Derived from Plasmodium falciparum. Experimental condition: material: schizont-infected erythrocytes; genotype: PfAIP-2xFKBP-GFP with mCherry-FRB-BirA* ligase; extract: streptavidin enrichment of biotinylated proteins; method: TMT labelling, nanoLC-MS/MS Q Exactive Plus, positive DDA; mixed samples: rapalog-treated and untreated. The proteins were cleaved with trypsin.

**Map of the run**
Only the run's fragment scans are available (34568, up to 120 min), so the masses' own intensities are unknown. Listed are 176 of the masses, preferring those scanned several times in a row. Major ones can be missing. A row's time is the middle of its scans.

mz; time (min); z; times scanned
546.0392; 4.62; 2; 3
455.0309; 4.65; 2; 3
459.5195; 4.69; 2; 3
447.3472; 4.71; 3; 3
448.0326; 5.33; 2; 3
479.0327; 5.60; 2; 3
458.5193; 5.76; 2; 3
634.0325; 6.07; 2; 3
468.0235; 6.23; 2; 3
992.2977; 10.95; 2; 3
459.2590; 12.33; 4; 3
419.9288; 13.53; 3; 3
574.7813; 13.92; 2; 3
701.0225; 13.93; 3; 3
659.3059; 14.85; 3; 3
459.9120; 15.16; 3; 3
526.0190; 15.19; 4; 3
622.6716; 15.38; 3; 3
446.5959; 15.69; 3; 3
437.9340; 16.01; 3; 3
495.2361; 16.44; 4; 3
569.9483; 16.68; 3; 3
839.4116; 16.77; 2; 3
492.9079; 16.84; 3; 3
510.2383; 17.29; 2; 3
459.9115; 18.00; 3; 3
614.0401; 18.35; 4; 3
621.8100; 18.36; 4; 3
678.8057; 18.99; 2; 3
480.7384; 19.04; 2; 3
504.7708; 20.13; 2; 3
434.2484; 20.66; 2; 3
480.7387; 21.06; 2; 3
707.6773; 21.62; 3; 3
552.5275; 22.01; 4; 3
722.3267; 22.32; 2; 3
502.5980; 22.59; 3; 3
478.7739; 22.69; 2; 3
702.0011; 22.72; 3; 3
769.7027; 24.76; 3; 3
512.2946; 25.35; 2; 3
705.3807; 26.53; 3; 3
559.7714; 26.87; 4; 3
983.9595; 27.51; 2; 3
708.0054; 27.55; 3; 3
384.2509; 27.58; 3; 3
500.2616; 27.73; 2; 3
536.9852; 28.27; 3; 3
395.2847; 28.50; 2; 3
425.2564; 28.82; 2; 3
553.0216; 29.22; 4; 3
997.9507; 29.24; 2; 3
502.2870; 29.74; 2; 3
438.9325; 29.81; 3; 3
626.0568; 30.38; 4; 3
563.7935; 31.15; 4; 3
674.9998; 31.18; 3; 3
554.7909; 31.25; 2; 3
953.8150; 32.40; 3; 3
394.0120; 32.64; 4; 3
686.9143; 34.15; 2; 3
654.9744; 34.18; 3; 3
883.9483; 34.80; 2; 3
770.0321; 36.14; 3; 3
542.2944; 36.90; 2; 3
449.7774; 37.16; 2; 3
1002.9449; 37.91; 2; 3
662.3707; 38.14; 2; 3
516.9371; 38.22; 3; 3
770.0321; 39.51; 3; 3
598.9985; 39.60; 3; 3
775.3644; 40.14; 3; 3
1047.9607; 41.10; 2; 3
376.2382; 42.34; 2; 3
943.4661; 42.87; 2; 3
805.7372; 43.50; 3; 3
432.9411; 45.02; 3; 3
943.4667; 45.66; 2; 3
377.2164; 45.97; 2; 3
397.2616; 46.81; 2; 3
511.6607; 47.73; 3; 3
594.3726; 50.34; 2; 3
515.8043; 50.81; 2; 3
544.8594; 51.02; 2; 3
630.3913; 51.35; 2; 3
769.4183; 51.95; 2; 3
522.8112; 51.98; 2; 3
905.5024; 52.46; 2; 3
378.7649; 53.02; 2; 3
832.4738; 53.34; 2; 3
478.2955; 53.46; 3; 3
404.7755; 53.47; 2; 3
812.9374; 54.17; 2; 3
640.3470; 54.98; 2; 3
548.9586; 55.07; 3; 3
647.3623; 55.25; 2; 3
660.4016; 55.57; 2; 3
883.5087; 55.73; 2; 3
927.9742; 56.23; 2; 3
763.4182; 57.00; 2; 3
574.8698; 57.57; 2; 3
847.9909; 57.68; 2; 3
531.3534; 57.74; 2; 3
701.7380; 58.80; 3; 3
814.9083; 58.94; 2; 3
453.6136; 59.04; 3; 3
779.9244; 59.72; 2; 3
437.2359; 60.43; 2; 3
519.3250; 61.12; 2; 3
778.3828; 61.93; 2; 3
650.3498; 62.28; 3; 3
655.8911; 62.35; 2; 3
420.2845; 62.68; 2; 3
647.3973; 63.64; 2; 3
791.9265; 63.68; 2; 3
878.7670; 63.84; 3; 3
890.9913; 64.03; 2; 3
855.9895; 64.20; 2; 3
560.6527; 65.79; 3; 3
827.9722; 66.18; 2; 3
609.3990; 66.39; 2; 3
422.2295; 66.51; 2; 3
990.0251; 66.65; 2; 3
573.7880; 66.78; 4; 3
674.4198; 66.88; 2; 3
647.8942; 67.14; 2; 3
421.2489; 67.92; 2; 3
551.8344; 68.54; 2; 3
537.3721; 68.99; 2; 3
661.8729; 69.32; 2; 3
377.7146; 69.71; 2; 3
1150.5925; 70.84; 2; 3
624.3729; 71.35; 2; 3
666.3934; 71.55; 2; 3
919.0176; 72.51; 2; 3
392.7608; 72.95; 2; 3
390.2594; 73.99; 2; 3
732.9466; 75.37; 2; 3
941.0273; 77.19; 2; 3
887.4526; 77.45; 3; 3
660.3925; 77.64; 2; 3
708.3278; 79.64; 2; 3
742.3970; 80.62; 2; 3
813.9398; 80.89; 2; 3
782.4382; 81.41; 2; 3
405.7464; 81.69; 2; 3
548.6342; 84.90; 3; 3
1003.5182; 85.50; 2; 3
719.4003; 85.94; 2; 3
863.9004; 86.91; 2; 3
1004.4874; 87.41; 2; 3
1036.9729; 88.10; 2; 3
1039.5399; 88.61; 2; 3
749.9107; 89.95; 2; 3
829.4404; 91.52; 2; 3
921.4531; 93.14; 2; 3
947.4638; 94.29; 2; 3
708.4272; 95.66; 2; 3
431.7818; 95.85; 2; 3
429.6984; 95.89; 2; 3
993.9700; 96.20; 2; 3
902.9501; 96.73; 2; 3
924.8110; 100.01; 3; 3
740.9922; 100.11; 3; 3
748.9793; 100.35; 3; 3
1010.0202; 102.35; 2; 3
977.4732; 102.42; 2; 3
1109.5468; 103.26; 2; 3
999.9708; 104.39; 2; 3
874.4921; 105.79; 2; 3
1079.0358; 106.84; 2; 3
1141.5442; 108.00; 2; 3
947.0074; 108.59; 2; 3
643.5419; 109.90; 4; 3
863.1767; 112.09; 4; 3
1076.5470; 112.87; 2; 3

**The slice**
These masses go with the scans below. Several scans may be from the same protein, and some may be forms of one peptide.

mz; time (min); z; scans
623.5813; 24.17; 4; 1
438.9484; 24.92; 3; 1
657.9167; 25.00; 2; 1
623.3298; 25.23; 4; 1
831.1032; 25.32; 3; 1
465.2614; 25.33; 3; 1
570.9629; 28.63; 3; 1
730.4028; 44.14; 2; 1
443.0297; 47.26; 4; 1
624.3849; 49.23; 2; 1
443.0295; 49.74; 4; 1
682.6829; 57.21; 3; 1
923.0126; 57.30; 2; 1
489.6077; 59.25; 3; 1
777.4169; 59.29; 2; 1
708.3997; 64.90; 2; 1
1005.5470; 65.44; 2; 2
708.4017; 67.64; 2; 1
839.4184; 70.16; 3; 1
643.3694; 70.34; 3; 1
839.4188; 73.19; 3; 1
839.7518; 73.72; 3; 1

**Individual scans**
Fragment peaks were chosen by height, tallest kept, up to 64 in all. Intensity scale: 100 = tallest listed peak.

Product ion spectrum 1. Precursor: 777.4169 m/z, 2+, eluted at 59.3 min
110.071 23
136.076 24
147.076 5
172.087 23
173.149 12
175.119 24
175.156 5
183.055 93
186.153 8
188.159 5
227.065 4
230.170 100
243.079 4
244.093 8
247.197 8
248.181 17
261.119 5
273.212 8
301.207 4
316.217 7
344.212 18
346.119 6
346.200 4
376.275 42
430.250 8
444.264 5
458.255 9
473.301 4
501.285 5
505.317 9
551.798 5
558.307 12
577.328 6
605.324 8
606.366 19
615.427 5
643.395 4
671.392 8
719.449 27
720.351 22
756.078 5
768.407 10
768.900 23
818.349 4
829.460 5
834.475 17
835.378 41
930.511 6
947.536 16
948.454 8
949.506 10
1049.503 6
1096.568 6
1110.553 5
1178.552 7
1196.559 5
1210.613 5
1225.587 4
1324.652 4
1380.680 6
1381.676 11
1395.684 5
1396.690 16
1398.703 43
Peptide: [TMT6plex]-NNFDDITEK[TMT6plex] (secure)
Protein: Uncharacterized protein (PF3D7_0822900, Q8IB63)
Ions assigned: 230.17 intact tag, 376.28 y1, 835.38 b5, 719.45 y4, 768.90 prec-17^2, 720.35 b4, 606.37 y3, 344.21 b1, 834.48 y5, 768.41 prec-18^2, 949.51 y6, 505.32 y2, 458.26 b2, 948.45 b6, 605.32 b3, 1178.55 b8, 316.22 a1, 577.33 a3, 1049.50 b7, 1096.57 y7, 1210.61 y8, 818.35 b5-17

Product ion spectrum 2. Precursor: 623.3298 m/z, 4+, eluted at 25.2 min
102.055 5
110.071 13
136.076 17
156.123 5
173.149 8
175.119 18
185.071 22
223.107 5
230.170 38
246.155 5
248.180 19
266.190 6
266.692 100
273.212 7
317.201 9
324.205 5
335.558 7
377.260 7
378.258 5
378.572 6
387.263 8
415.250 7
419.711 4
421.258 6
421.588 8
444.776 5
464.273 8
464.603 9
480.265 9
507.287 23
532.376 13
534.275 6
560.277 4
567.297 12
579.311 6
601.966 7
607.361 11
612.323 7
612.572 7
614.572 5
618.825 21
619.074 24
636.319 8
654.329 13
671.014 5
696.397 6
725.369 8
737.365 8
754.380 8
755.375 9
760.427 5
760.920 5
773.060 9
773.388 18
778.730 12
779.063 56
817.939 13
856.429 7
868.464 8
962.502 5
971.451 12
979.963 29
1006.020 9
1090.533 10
Peptide: [TMT6plex]-SYSSTTNEEQ[Deamidated]EK[TMT6plex]DK[TMT6plex]R (uncertain) / [TMT6plex]-SYSSTTN[Deamidated]EEQEK[TMT6plex]DK[TMT6plex]R (uncertain)
The peaks do not settle the modification site.
Protein: Uncharacterized protein (PF3D7_0822900, Q8IB63)
Ions assigned for the leading candidate: 266.69 y2^2, 230.17 intact tag, 979.96 b13^2, 619.07 prec-17^4, 618.83 prec-18^4, 175.12 y1, 136.08 Y immonium, 654.33 b4, 817.94 y9^2, 532.38 y2, 971.45 b13-17^2, 567.30 b3, 480.27 b2, 1006.02 y13^2, 317.20 b1, 755.38 b5, 464.60 y7^3, 868.46 y10^2, 737.37 b5-18, 636.32 b4-18, 421.59 y6^3, 725.37 y14^3, 856.43 b6, 335.56 y4^3, 696.40 y7^2, 579.31 y10^3, 378.57 y5^3, 760.92 y8^2, 962.50 y12^2, 102.06 E immonium, 324.21 y3^2, 671.01 y13^3

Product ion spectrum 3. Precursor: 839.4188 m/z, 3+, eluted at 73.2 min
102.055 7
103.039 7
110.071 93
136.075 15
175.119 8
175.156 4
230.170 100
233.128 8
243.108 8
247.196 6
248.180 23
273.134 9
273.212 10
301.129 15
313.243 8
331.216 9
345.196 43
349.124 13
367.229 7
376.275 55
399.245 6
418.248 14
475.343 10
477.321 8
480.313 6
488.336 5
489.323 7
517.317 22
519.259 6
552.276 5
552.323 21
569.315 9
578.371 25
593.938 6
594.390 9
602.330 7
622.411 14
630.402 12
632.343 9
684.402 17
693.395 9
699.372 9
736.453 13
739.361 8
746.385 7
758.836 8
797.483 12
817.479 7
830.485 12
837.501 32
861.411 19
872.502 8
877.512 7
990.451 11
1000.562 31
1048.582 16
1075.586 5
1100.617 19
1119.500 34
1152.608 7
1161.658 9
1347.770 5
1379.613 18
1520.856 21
Peptide: [TMT6plex]-N[Deamidated]SSINDEEPYHYTNFVK[TMT6plex] (secure)
Protein: Uncharacterized protein (PF3D7_0822900, Q8IB63)
Ions assigned: 230.17 intact tag, 110.07 H immonium, 376.28 y1, 345.20 b1, 1119.50 b8, 837.50 y5, 1000.56 y6, 861.41 b6, 1379.61 b10, 136.08 Y immonium, 301.13 internal YH, 622.41 y3, 736.45 y4, 990.45 b7, 475.34 y2, 273.13 internal YH-28, 569.32 y7^2, 699.37 y9^2, 632.34 b4, 758.84 b11^2, 102.06 E immonium, 746.39 b5, 519.26 b3

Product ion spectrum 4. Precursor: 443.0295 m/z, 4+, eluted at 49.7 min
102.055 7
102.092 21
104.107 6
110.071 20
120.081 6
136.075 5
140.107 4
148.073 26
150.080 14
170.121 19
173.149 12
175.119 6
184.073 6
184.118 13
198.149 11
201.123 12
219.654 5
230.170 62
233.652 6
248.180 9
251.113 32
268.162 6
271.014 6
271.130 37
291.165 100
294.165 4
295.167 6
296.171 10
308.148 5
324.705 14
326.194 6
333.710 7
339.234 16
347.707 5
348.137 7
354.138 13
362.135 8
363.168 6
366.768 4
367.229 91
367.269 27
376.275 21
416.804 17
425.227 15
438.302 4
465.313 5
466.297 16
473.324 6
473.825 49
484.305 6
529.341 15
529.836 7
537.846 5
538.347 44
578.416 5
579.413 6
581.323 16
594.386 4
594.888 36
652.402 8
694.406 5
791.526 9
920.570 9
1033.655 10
Peptide: [TMT6plex]-HVN[Deamidated]LENVK[TMT6plex]K[TMT6plex] (secure)
Protein: Uncharacterized protein (PF3D7_0822900, Q8IB63)
Ions assigned: 291.17 b3^2, 367.23 b1, 230.17 intact tag, 473.83 y4^2, 538.35 y5^2, 594.89 y6^2, 367.27 y2^2, 376.28 y1, 110.07 H immonium, 416.80 y3^2, 466.30 b2, 581.32 b3, 339.23 a1, 529.34 y5-18^2, 184.12 b1^2, 652.40 y7^2, 102.06 E immonium, 529.84 y5-17^2, 233.65 b2^2, 347.71 b4^2, 465.31 y4-17^2, 694.41 b4, 438.30 a2

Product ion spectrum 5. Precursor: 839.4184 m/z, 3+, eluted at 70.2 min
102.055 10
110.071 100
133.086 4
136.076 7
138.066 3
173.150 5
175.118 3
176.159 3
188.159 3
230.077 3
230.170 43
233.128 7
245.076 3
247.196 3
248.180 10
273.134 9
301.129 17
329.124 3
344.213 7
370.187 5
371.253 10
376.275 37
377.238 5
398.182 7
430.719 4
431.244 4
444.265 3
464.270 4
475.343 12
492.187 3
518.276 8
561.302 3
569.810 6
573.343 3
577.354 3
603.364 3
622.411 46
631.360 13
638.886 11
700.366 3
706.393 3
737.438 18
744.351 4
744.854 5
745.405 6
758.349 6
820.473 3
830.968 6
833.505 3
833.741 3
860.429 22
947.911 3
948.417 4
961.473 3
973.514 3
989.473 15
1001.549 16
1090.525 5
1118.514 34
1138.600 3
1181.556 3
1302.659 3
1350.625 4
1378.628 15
Same precursor as scan 3, but 3 min earlier. A modification may sit on another residue here, which would move the fragments between the two sites. Shared peaks include that scan's y1, y2 and y3.
Peptide: [TMT6plex]-NSSINDEEPYHYTN[Deamidated]FVK[TMT6plex] (secure)
Protein: Uncharacterized protein (PF3D7_0822900, Q8IB63)
Ions assigned: 110.07 H immonium, 622.41 y3, 230.17 intact tag, 376.28 y1, 1118.51 b8, 860.43 b6, 737.44 y4, 301.13 internal YH, 1001.55 y6, 1378.63 b10, 989.47 b7, 631.36 b4, 475.34 y2, 102.06 E immonium, 273.13 internal YH-28, 518.28 b3, 136.08 Y immonium, 398.18 internal PYH, 344.21 b1, 569.81 y7^2, 745.41 b5, 758.35 b11^2, 1090.53 a8, 948.42 b14^2 M+1, 431.24 b2, 947.91 b14^2, 230.08 internal ND, 1138.60 y7, 245.08 internal DE, 833.74 prec-17^3, 820.47 y5-18, 603.36 a4, 961.47 a7

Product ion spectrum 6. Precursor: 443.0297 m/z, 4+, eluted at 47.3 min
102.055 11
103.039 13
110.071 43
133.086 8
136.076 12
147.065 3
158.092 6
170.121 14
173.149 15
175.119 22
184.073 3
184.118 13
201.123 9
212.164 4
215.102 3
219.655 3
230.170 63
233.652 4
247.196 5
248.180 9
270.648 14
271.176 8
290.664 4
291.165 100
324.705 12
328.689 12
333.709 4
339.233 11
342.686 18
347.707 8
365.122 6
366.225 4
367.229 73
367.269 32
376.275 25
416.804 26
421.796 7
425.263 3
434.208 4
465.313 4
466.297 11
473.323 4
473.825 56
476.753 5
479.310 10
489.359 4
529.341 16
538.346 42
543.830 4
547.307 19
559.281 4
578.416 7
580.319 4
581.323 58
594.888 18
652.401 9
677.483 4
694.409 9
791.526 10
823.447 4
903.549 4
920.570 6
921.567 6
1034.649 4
The same precursor as scan 4, but 2 min earlier. Shared peaks include scan 4's b4^2, y1, y2^2, y3^2, y4^2, y5^2, y6^2 and y7^2.
Peptide: [TMT6plex]-HVN[Deamidated]LENVK[TMT6plex]K[TMT6plex] (secure)
Protein: Uncharacterized protein (PF3D7_0822900, Q8IB63)
Ions assigned: 291.17 b3^2, 367.23 b1, 230.17 intact tag, 581.32 b3, 473.83 y4^2, 110.07 H immonium, 538.35 y5^2, 367.27 y2^2, 416.80 y3^2, 376.28 y1, 594.89 y6^2, 529.34 y5-18^2, 184.12 b1^2, 339.23 a1, 102.06 E immonium, 466.30 b2, 652.40 y7^2, 694.41 b4, 347.71 b4^2, 465.31 y4-17^2, 233.65 b2^2, 823.45 b5, 215.10 internal VN[Deamidated]

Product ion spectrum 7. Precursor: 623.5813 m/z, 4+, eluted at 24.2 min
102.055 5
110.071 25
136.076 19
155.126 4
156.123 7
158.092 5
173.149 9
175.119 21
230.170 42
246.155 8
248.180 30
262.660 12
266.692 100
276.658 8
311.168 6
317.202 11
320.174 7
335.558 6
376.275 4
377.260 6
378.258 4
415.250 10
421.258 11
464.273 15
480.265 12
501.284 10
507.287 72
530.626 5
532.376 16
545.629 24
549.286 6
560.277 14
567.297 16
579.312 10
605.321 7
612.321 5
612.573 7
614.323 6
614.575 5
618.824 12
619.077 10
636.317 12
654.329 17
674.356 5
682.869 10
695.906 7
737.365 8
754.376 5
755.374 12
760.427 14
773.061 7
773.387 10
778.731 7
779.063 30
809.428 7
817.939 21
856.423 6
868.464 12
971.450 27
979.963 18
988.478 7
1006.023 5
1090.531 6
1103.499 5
Peptide: [TMT6plex]-SYSSTTN[Deamidated]EEQEK[TMT6plex]DK[TMT6plex]R isolated at M+1 (probable)
Protein: Uncharacterized protein (PF3D7_0822900, Q8IB63)
Ions assigned: 266.69 y2^2, 507.29 y8^3, 230.17 intact tag, 971.45 b7, 545.63 y9^3, 817.94 y9^2, 175.12 y1, 136.08 Y immonium, 979.96 b13^2, 654.33 b4, 532.38 y2, 567.30 b3, 464.27 y7^3, 760.43 y8^2, 868.46 y10^2, 755.37 b5, 618.82 prec-18^4, 480.27 b2, 636.32 b4-18, 421.26 y6^3, 317.20 b1, 579.31 y10^3, 619.08 prec-17^4, 737.37 b5-18, 695.91 y7^2, 809.43 y9-17^2, 335.56 y4^3, 856.42 b6, 549.29 b3-18, 102.06 E immonium, 158.09 y1-17, 1006.02 y13^2

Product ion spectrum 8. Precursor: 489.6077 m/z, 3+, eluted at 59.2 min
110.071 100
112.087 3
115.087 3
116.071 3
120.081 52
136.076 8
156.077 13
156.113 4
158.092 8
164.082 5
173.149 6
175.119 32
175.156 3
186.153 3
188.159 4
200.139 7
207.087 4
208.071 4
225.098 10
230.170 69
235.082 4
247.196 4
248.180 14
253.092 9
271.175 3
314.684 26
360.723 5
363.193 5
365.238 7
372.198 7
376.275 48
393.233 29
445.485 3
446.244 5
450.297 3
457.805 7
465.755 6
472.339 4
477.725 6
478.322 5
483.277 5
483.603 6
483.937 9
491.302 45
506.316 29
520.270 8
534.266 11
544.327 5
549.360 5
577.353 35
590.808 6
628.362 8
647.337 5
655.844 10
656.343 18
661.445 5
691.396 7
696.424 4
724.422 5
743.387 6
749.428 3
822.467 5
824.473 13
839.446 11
Peptide: [TMT6plex]-YIAFN[Deamidated]HN[Deamidated]K[TMT6plex] (secure)
Protein: Uncharacterized protein (PF3D7_0822900, Q8IB63)
Ions assigned: 110.07 H immonium, 230.17 intact tag, 120.08 F immonium, 376.28 y1, 491.30 y2, 577.35 b3, 506.32 b2, 393.23 b1, 314.68 y3^2, 839.45 b5, 225.10 internal N[Deamidated]H-28, 253.09 internal N[Deamidated]H, 483.94 prec-18^3 M+1, 628.36 y3, 136.08 Y immonium, 365.24 a1, 372.20 y4^2, 743.39 y4, 483.60 prec-18^3, 549.36 a3, 724.42 b4, 478.32 a2, 696.42 a4

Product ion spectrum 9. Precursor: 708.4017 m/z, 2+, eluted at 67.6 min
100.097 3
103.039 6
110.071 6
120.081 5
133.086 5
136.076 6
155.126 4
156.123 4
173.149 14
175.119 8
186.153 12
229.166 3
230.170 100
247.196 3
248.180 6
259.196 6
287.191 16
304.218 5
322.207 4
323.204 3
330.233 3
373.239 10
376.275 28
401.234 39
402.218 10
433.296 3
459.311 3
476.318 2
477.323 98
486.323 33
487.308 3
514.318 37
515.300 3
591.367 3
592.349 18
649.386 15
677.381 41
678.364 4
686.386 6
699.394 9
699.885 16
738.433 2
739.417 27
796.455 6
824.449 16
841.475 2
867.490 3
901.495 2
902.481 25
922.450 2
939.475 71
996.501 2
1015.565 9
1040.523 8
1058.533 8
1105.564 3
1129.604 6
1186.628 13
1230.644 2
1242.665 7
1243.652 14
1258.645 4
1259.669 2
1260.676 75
Peptide: [TMT6plex]-GNLYFN[Deamidated]TK[TMT6plex] (secure)
Protein: Uncharacterized protein (PF3D7_0822900, Q8IB63)
Ions assigned: 230.17 intact tag, 477.32 y2, 939.48 b6, 677.38 b4, 401.23 b2, 514.32 b3, 486.32 a3, 376.28 y1, 739.42 y4, 902.48 y5, 592.35 y3, 824.45 b5, 287.19 b1, 699.89 prec-17^2, 649.39 a4, 373.24 a2, 699.39 prec-18^2, 1015.57 y6, 1040.52 b7, 259.20 a1, 796.46 a5, 136.08 Y immonium, 1129.60 y7, 120.08 F immonium, 459.31 y2-18, 922.45 b6-17

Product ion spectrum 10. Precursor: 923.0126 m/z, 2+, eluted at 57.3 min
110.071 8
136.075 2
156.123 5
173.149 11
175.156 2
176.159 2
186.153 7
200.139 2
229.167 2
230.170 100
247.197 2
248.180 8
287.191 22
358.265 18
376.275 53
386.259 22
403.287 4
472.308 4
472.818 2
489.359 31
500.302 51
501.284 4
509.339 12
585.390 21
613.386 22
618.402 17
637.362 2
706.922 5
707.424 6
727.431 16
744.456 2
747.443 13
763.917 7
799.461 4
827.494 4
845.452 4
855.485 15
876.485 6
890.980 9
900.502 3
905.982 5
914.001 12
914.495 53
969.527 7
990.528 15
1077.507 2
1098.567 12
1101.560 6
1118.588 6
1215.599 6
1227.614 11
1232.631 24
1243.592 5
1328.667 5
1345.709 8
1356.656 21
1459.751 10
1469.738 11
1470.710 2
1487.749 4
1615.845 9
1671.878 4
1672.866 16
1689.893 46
Peptide: [TMT6plex]-GVNINQNEEELK[TMT6plex] (secure)
Protein: Uncharacterized protein (PF3D7_0822900, Q8IB63)
Ions assigned: 230.17 intact tag, 914.50 prec-17^2, 376.28 y1, 500.30 b3, 489.36 y2, 1232.63 y8, 613.39 b4, 287.19 b1, 386.26 b2, 1356.66 b10, 585.39 a4, 358.27 a2, 618.40 y3, 727.43 b5, 990.53 y6, 855.49 b6, 747.44 y4, 914.00 prec-18^2, 1098.57 b8, 1227.61 b9, 1469.74 b11, 1459.75 y10, 1345.71 y9, 969.53 b7, 1101.56 y7-17, 1118.59 y7, 876.49 y5, 1215.60 y8-17, 1328.67 a10, 472.31 a3, 827.49 a6

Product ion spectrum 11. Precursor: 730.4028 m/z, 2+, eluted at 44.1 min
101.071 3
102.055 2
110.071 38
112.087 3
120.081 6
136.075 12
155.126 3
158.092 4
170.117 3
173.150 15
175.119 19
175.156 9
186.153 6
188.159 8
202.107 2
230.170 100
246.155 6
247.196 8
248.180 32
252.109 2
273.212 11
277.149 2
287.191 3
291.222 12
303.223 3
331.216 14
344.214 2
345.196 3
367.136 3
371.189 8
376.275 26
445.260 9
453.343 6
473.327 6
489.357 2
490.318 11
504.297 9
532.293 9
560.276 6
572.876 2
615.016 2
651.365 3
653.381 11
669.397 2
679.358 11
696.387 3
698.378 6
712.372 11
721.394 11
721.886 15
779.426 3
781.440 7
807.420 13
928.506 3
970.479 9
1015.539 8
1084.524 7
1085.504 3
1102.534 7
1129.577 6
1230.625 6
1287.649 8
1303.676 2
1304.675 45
Peptide: [TMT6plex]-TNSFQYNK[TMT6plex] (secure)
Protein: Uncharacterized protein (PF3D7_0822900, Q8IB63)
Ions assigned: 230.17 intact tag, 376.28 y1, 721.89 prec-17^2, 331.22 b1, 807.42 b5, 136.08 Y immonium, 721.39 prec-18^2, 490.32 y2, 653.38 y3, 679.36 b4, 504.30 a3, 445.26 b2, 532.29 b3, 970.48 b6, 1015.54 y6, 781.44 y4, 1084.52 b7, 1129.58 y7, 120.08 F immonium, 779.43 a5, 303.22 a1, 928.51 y5, 101.07 Q immonium, 651.37 a4

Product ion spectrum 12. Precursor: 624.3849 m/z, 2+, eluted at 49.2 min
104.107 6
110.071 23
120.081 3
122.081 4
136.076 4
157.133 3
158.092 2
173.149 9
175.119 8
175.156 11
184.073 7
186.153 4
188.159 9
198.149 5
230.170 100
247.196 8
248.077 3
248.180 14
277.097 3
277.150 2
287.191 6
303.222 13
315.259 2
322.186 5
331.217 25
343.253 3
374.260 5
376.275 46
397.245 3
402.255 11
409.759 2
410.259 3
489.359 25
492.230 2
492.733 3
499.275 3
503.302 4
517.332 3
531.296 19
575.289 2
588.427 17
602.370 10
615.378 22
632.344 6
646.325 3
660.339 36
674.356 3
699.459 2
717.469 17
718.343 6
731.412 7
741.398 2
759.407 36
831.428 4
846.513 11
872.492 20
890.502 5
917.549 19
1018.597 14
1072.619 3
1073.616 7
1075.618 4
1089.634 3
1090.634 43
Peptide: [TMT6plex]-TAEEVLK[TMT6plex] (secure)
Protein: H(+)-exporting diphosphatase (Q9GT38)
Ions assigned: 230.17 intact tag, 376.28 y1, 660.34 b4, 759.41 b5, 489.36 y2, 331.22 b1, 615.38 prec-18^2, 872.49 b6, 531.30 b3, 917.55 y6, 588.43 y3, 717.47 y4, 303.22 a1, 402.26 b2, 846.51 y5, 731.41 a5, 632.34 a4, 374.26 a2, 503.30 a3, 741.40 b5-18, 699.46 y4-18

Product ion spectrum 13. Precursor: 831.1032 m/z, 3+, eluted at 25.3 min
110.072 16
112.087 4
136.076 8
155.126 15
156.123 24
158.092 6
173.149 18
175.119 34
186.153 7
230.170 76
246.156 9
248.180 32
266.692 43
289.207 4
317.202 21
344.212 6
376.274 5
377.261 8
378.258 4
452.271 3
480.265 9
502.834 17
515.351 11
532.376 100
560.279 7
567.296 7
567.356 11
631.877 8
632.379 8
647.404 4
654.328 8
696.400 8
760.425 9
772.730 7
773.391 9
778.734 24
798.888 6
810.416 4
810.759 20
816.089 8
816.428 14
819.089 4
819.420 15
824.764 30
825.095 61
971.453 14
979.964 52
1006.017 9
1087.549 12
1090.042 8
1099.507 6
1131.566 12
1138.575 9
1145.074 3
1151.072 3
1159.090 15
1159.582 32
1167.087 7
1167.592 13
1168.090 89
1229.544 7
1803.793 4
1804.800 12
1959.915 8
Peptide: [TMT6plex]-SYSSTTN[Deamidated]EEQEK[TMT6plex]DK[TMT6plex]R isolated at M+1 (uncertain) / [TMT6plex]-SYSSTTNEEQ[Deamidated]EK[TMT6plex]DK[TMT6plex]R isolated at M+1 (outside chance)
Protein: Uncharacterized protein (PF3D7_0822900, Q8IB63)
Ions assigned for the leading candidate: 532.38 y2, 230.17 intact tag, 825.10 prec-17^3, 979.96 b13^2, 266.69 y2^2, 175.12 y1, 824.76 prec-18^3, 317.20 b1, 502.83 y4^2, 971.45 b7, 1087.55 y14^2, 515.35 y2-17, 567.36 y5^2, 760.43 y8^2, 480.27 b2, 1006.02 y13^2, 136.08 Y immonium, 654.33 b4, 567.30 b3, 1229.54 b9, 158.09 y1-17, 647.40 y3, 289.21 a1, 112.09 R-17 immonium, 452.27 a2

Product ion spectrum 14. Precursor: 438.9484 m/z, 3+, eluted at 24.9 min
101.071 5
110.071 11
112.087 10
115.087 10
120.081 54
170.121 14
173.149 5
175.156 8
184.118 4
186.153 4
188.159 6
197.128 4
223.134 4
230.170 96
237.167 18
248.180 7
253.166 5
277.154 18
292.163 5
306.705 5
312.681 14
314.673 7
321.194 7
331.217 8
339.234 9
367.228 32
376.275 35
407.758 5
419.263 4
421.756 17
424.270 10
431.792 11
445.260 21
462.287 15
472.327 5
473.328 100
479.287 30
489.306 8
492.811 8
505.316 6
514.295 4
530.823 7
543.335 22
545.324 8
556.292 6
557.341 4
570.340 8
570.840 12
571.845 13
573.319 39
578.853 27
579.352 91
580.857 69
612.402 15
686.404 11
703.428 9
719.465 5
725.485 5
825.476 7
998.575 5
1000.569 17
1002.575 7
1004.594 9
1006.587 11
Peptide: [TMT6plex]-TNQLRPK[TMT6plex] (secure)
Protein: Ubiquitin-60S ribosomal protein L40 (PF3D7_1365900, Q8ID50)
Ions assigned: 473.33 y2, 230.17 intact tag, 573.32 b3, 376.28 y1, 445.26 b2, 237.17 y2^2, 421.76 b5^2, 612.40 y3-17, 686.40 b4, 112.09 R-17 immonium, 545.32 a3, 492.81 y6^2, 331.22 b1, 825.48 b5-17, 556.29 b3-17, 101.07 Q immonium, 725.49 y4-17, 306.71 y3-17^2

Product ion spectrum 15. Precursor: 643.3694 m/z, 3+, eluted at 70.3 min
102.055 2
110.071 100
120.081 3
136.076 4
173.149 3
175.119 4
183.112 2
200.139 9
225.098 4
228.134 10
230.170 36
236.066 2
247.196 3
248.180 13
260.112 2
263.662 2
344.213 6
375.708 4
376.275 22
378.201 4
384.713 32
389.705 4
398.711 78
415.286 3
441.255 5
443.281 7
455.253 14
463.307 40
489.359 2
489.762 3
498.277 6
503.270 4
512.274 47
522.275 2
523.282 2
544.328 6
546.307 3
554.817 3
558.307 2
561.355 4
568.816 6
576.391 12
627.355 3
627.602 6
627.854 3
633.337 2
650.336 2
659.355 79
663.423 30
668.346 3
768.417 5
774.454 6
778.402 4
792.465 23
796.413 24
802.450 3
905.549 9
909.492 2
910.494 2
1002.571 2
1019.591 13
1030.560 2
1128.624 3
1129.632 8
Peptide: [TMT6plex]-NVTDHINIESISK[TMT6plex] (secure)
Protein: Uncharacterized protein (PF3D7_0822900, Q8IB63)
Ions assigned: 110.07 H immonium, 659.36 b4, 398.71 b5^2, 512.27 b7^2, 463.31 y2, 230.17 intact tag, 663.42 y4, 796.41 b5, 792.47 y5, 376.28 y1, 455.25 b6^2, 1019.59 y7, 576.39 y3, 228.13 internal IN, 200.14 internal IN-28, 905.55 y6, 443.28 b2, 774.45 y5-18, 544.33 b3, 344.21 b1, 568.82 b8^2, 768.42 a5, 503.27 b7-18^2, 389.71 b5-18^2, 778.40 b5-18, 415.29 a2, 668.35 b10-17^2, 633.34 b9^2, 1002.57 y7-17, 910.49 b6 M+1, 102.06 E immonium, 909.49 b6

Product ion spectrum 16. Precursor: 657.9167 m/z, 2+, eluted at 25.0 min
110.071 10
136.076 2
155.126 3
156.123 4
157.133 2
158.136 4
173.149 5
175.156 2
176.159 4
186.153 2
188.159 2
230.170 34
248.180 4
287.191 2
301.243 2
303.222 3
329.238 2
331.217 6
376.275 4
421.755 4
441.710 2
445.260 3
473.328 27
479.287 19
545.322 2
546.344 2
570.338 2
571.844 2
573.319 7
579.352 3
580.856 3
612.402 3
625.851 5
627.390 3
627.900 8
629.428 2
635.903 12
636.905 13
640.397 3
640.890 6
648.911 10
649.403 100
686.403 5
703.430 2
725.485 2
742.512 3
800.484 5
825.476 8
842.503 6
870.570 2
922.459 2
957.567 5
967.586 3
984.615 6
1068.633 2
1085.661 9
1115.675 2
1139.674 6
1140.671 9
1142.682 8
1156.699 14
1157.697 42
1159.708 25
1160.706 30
Same neutral mass as scan 14, in a different charge state and at about the same time. Shared peaks include scan 14's b1, b2, b3, b4, b5^2, y1 and y2.
Peptide: [TMT6plex]-TNQLRPK[TMT6plex] (secure)
Protein: Ubiquitin-60S ribosomal protein L40 (PF3D7_1365900, Q8ID50)
Ions assigned: 649.40 prec-17^2, 230.17 intact tag, 473.33 y2, 648.91 prec-18^2, 825.48 b5-17, 573.32 b3, 331.22 b1, 842.50 b5, 984.62 y6, 686.40 b4, 421.76 b5^2, 376.28 y1, 445.26 b2, 967.59 y6-17, 742.51 y4, 303.22 a1, 612.40 y3-17, 629.43 y3, 870.57 y5, 545.32 a3, 725.49 y4-17

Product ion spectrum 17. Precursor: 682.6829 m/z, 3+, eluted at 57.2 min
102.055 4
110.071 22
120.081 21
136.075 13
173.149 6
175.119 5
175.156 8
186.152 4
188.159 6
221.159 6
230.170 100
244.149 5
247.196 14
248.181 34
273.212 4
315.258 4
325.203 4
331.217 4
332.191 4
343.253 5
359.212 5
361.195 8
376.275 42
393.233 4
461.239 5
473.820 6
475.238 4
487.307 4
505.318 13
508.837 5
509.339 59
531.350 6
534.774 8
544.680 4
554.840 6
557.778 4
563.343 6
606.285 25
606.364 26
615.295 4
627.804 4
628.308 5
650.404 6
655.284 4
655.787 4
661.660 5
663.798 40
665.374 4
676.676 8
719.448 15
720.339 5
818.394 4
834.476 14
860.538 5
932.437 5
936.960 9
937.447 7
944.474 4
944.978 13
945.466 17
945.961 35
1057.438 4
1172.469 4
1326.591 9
Peptide: [TMT6plex]-YGRDNNFDDITEK[TMT6plex] isolated at M+1 (secure)
Protein: Uncharacterized protein (PF3D7_0822900, Q8IB63)
Ions assigned: 230.17 intact tag, 376.28 y1, 663.80 b9^2, 606.29 b8^2, 120.08 F immonium, 719.45 y4, 834.48 y5, 505.32 y2, 136.08 Y immonium, 1326.59 b9, 361.20 b4^2, 676.68 prec-17^3, 932.44 b6-17, 720.34 b10^2, 818.39 b5-17, 393.23 b1, 655.79 b9-17^2 M+1, 475.24 b6^2, 487.31 y2-18, 655.28 b9-17^2, 102.06 E immonium

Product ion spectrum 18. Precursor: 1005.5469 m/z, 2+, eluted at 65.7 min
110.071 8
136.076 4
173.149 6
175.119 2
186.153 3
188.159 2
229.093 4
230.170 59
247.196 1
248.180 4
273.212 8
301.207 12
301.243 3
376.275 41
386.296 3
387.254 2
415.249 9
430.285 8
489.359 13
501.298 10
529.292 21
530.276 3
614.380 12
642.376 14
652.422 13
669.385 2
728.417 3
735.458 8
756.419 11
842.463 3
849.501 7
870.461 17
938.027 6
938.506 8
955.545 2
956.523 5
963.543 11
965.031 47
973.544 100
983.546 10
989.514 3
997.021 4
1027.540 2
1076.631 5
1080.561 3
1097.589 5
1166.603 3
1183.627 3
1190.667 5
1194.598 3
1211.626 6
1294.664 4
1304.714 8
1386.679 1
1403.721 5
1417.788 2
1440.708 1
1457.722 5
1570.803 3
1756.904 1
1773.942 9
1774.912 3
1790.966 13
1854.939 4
Peptide: [TMT6plex]-ANNINNLNNM[Oxidation]YLK[TMT6plex] (secure)
Protein: Uncharacterized protein (PF3D7_0822900, Q8IB63)
Ions assigned: 973.54 prec-64^2, 230.17 intact tag, 376.28 y1, 529.29 b3, 870.46 b6, 642.38 b4, 652.42 y3, 489.36 y2, 614.38 a4, 301.21 b1, 756.42 b5, 963.54 y6-64, 983.55 b7, 501.30 a3, 415.25 b2, 735.46 y4-64, 1304.71 y9-64, 273.21 a1, 849.50 y5-64, 1211.63 b9, 1076.63 y7-64, 1190.67 y8-64, 1097.59 b8, 1457.72 b11-64, 1294.66 b10-64, 136.08 Y immonium, 997.02 prec-17^2, 1194.60 b9-17, 842.46 a6, 1080.56 b8-17, 1417.79 y10-64, 387.25 a2, 955.55 a7, 1027.54 y6

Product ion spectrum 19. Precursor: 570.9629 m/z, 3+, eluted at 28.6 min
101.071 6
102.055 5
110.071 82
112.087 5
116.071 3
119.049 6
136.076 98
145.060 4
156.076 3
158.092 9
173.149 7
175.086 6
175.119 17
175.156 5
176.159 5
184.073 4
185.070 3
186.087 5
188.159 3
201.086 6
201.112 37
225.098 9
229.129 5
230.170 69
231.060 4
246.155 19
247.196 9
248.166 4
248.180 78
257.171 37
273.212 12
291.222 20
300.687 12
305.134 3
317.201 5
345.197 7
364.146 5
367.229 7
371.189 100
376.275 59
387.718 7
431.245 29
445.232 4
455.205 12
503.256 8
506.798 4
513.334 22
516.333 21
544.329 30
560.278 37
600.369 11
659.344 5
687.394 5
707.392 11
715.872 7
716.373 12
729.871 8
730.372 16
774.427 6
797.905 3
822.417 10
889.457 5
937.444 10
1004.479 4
Peptide: [TMT6plex]-SNIYN[Deamidated]N[Deamidated]SSSHK[TMT6plex] (secure)
Protein: Uncharacterized protein (PF3D7_0822900, Q8IB63)
Ions assigned: 136.08 Y immonium, 110.07 H immonium, 230.17 intact tag, 376.28 y1, 257.17 y2^2, 544.33 b3, 431.25 b2, 513.33 y2, 516.33 a3, 300.69 y3^2, 707.39 b4, 600.37 y3, 822.42 b5, 937.44 b6, 225.10 internal SH, 387.72 y5^2, 774.43 y5, 317.20 b1, 687.39 y4, 889.46 y6, 231.06 internal N[Deamidated]N[Deamidated], 1004.48 y7, 445.23 y6^2

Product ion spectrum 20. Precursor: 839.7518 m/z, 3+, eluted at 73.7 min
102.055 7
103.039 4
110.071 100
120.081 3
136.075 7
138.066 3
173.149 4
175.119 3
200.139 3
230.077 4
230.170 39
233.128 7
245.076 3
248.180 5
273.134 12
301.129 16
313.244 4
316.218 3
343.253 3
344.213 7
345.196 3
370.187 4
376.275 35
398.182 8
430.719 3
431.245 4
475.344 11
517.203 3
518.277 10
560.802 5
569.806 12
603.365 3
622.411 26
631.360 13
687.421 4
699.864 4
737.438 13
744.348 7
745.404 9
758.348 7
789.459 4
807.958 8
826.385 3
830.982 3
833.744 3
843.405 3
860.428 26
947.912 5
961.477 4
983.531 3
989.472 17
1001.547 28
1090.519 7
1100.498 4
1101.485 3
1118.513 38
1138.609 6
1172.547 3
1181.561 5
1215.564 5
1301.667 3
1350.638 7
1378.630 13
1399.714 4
Peptide: [TMT6plex]-NSSINDEEPYHYTN[Deamidated]FVK[TMT6plex] isolated at M+1 (probable)
Protein: Uncharacterized protein (PF3D7_0822900, Q8IB63)
Ions assigned: 110.07 H immonium, 230.17 intact tag, 1118.51 b8, 376.28 y1, 1001.55 y6, 860.43 b6, 622.41 y3, 989.47 b7, 301.13 internal YH, 737.44 y4, 631.36 b4, 1378.63 b10, 569.81 y7^2, 273.13 internal YH-28, 475.34 y2, 518.28 b3, 745.40 b5, 398.18 internal PYH, 1350.64 a10, 758.35 b11^2, 344.21 b1, 1090.52 a8, 136.08 Y immonium, 102.06 E immonium, 1138.61 y7, 560.80 y7-18^2, 1215.56 b9, 947.91 b14^2, 699.86 y9^2, 961.48 a7, 431.25 b2, 230.08 internal ND, 1100.50 b8-18, 120.08 F immonium, 316.22 a1, 603.37 a4, 983.53 y6-18, 833.74 prec-17^3, 843.41 b6-17, 1301.67 y8, 245.08 internal DE, 517.20 internal HYTN[Deamidated], 1101.49 b8-17

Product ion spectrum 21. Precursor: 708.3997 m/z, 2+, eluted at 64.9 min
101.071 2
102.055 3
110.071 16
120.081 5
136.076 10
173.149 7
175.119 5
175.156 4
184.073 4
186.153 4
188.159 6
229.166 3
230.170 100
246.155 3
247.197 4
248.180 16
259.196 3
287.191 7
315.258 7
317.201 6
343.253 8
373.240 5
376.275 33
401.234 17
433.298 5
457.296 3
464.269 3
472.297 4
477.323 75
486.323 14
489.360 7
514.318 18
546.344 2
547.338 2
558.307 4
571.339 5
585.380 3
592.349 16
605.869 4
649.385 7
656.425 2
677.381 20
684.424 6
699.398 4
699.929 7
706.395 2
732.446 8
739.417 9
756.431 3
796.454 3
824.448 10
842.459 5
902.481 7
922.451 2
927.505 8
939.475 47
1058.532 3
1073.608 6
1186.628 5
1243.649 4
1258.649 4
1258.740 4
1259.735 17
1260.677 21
Same precursor as scan 9, but 3 min earlier. The peaks in common include that scan's b4, b5, b6, y1, y2, y3, y4 and y5.
Peptide: [TMT6plex]-GNLYFN[Deamidated]TK[TMT6plex] (secure)
Protein: Uncharacterized protein (PF3D7_0822900, Q8IB63)
Ions assigned: 230.17 intact tag, 477.32 y2, 939.48 b6, 376.28 y1, 677.38 b4, 514.32 b3, 401.23 b2, 592.35 y3, 486.32 a3, 824.45 b5, 136.08 Y immonium, 739.42 y4, 649.39 a4, 287.19 b1, 902.48 y5, 373.24 a2, 120.08 F immonium, 699.40 prec-18^2, 259.20 a1, 796.45 a5, 922.45 b6-17

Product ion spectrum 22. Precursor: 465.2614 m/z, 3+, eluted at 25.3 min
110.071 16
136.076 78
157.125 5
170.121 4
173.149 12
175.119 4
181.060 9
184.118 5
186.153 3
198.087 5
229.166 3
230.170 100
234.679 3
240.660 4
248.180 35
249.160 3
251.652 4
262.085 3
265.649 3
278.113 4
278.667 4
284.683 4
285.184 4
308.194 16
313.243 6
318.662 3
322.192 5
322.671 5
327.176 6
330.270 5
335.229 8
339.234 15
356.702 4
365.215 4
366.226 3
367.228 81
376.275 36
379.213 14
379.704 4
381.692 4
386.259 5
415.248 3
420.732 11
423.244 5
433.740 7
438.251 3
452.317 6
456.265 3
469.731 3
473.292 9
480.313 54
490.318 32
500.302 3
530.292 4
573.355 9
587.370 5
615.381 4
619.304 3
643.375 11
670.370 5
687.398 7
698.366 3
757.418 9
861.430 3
Peptide: [TMT6plex]-HLYNM[Oxidation]NK[TMT6plex] (secure)
Protein: Uncharacterized protein (PF3D7_0822900, Q8IB63)
Ions assigned: 230.17 intact tag, 367.23 b1, 136.08 Y immonium, 480.31 b2, 376.28 y1, 490.32 y2, 110.07 H immonium, 339.23 a1, 379.21 b4^2, 643.38 b3, 573.36 y3-64, 473.29 y2-17, 757.42 b4, 687.40 y4-64, 452.32 a2, 322.19 b3^2, 184.12 b1^2, 240.66 b2^2, 615.38 a3, 278.11 internal YN, 262.09 internal NM[Oxidation]

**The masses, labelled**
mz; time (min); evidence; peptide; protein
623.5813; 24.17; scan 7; [TMT6plex]-SYSSTTN[Deamidated]EEQEK[TMT6plex]DK[TMT6plex]R isolated at M+1; Uncharacterized protein (Q8IB63)
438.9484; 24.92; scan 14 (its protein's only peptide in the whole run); [TMT6plex]-TNQLRPK[TMT6plex]; Ubiquitin-60S ribosomal protein L40 (Q8ID50) (rests on one peptide)
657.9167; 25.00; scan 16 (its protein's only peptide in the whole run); [TMT6plex]-TNQLRPK[TMT6plex]; Ubiquitin-60S ribosomal protein L40 (Q8ID50) (rests on one peptide)
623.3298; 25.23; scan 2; [TMT6plex]-SYSSTTNEEQ[Deamidated]EK[TMT6plex]DK[TMT6plex]R (site uncertain); Uncharacterized protein (Q8IB63)
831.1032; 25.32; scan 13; [TMT6plex]-SYSSTTN[Deamidated]EEQEK[TMT6plex]DK[TMT6plex]R isolated at M+1 (uncertain); Uncharacterized protein (Q8IB63)
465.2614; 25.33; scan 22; [TMT6plex]-HLYNM[Oxidation]NK[TMT6plex]; Uncharacterized protein (Q8IB63)
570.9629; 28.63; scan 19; [TMT6plex]-SNIYN[Deamidated]N[Deamidated]SSSHK[TMT6plex]; Uncharacterized protein (Q8IB63)
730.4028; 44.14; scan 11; [TMT6plex]-TNSFQYNK[TMT6plex]; Uncharacterized protein (Q8IB63)
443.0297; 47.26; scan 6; [TMT6plex]-HVN[Deamidated]LENVK[TMT6plex]K[TMT6plex]; Uncharacterized protein (Q8IB63)
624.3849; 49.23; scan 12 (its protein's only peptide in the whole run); [TMT6plex]-TAEEVLK[TMT6plex]; H(+)-exporting diphosphatase (Q9GT38) (rests on one peptide)
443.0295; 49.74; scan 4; [TMT6plex]-HVN[Deamidated]LENVK[TMT6plex]K[TMT6plex]; Uncharacterized protein (Q8IB63)
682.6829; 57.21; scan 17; [TMT6plex]-YGRDNNFDDITEK[TMT6plex] isolated at M+1; Uncharacterized protein (Q8IB63)
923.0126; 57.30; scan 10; [TMT6plex]-GVNINQNEEELK[TMT6plex]; Uncharacterized protein (Q8IB63)
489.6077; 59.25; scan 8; [TMT6plex]-YIAFN[Deamidated]HN[Deamidated]K[TMT6plex]; Uncharacterized protein (Q8IB63)
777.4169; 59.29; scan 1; [TMT6plex]-NNFDDITEK[TMT6plex]; Uncharacterized protein (Q8IB63)
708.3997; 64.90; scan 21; [TMT6plex]-GNLYFN[Deamidated]TK[TMT6plex]; Uncharacterized protein (Q8IB63)
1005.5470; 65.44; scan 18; [TMT6plex]-ANNINNLNNM[Oxidation]YLK[TMT6plex]; Uncharacterized protein (Q8IB63)
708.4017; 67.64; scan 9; [TMT6plex]-GNLYFN[Deamidated]TK[TMT6plex]; Uncharacterized protein (Q8IB63)
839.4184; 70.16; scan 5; [TMT6plex]-NSSINDEEPYHYTN[Deamidated]FVK[TMT6plex]; Uncharacterized protein (Q8IB63)
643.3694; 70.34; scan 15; [TMT6plex]-NVTDHINIESISK[TMT6plex]; Uncharacterized protein (Q8IB63)
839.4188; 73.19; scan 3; [TMT6plex]-N[Deamidated]SSINDEEPYHYTNFVK[TMT6plex]; Uncharacterized protein (Q8IB63)
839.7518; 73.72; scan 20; [TMT6plex]-NSSINDEEPYHYTN[Deamidated]FVK[TMT6plex] isolated at M+1; Uncharacterized protein (Q8IB63)

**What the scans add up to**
- Scans 1, 2, 3, 4, 5, 6, 7, 8, 9, 10, 11, 13, 15, 17, 18, 19, 20, 21 and 22: 13 peptides of Uncharacterized protein (PF3D7_0822900, Q8IB63). These scans cover residues 458-469, 533-545, 560-576, 606-612, 617-639, 773-781, 814-826, 885-897, 910-917, 996-1006 and 1093-1100 of its 1176 residues.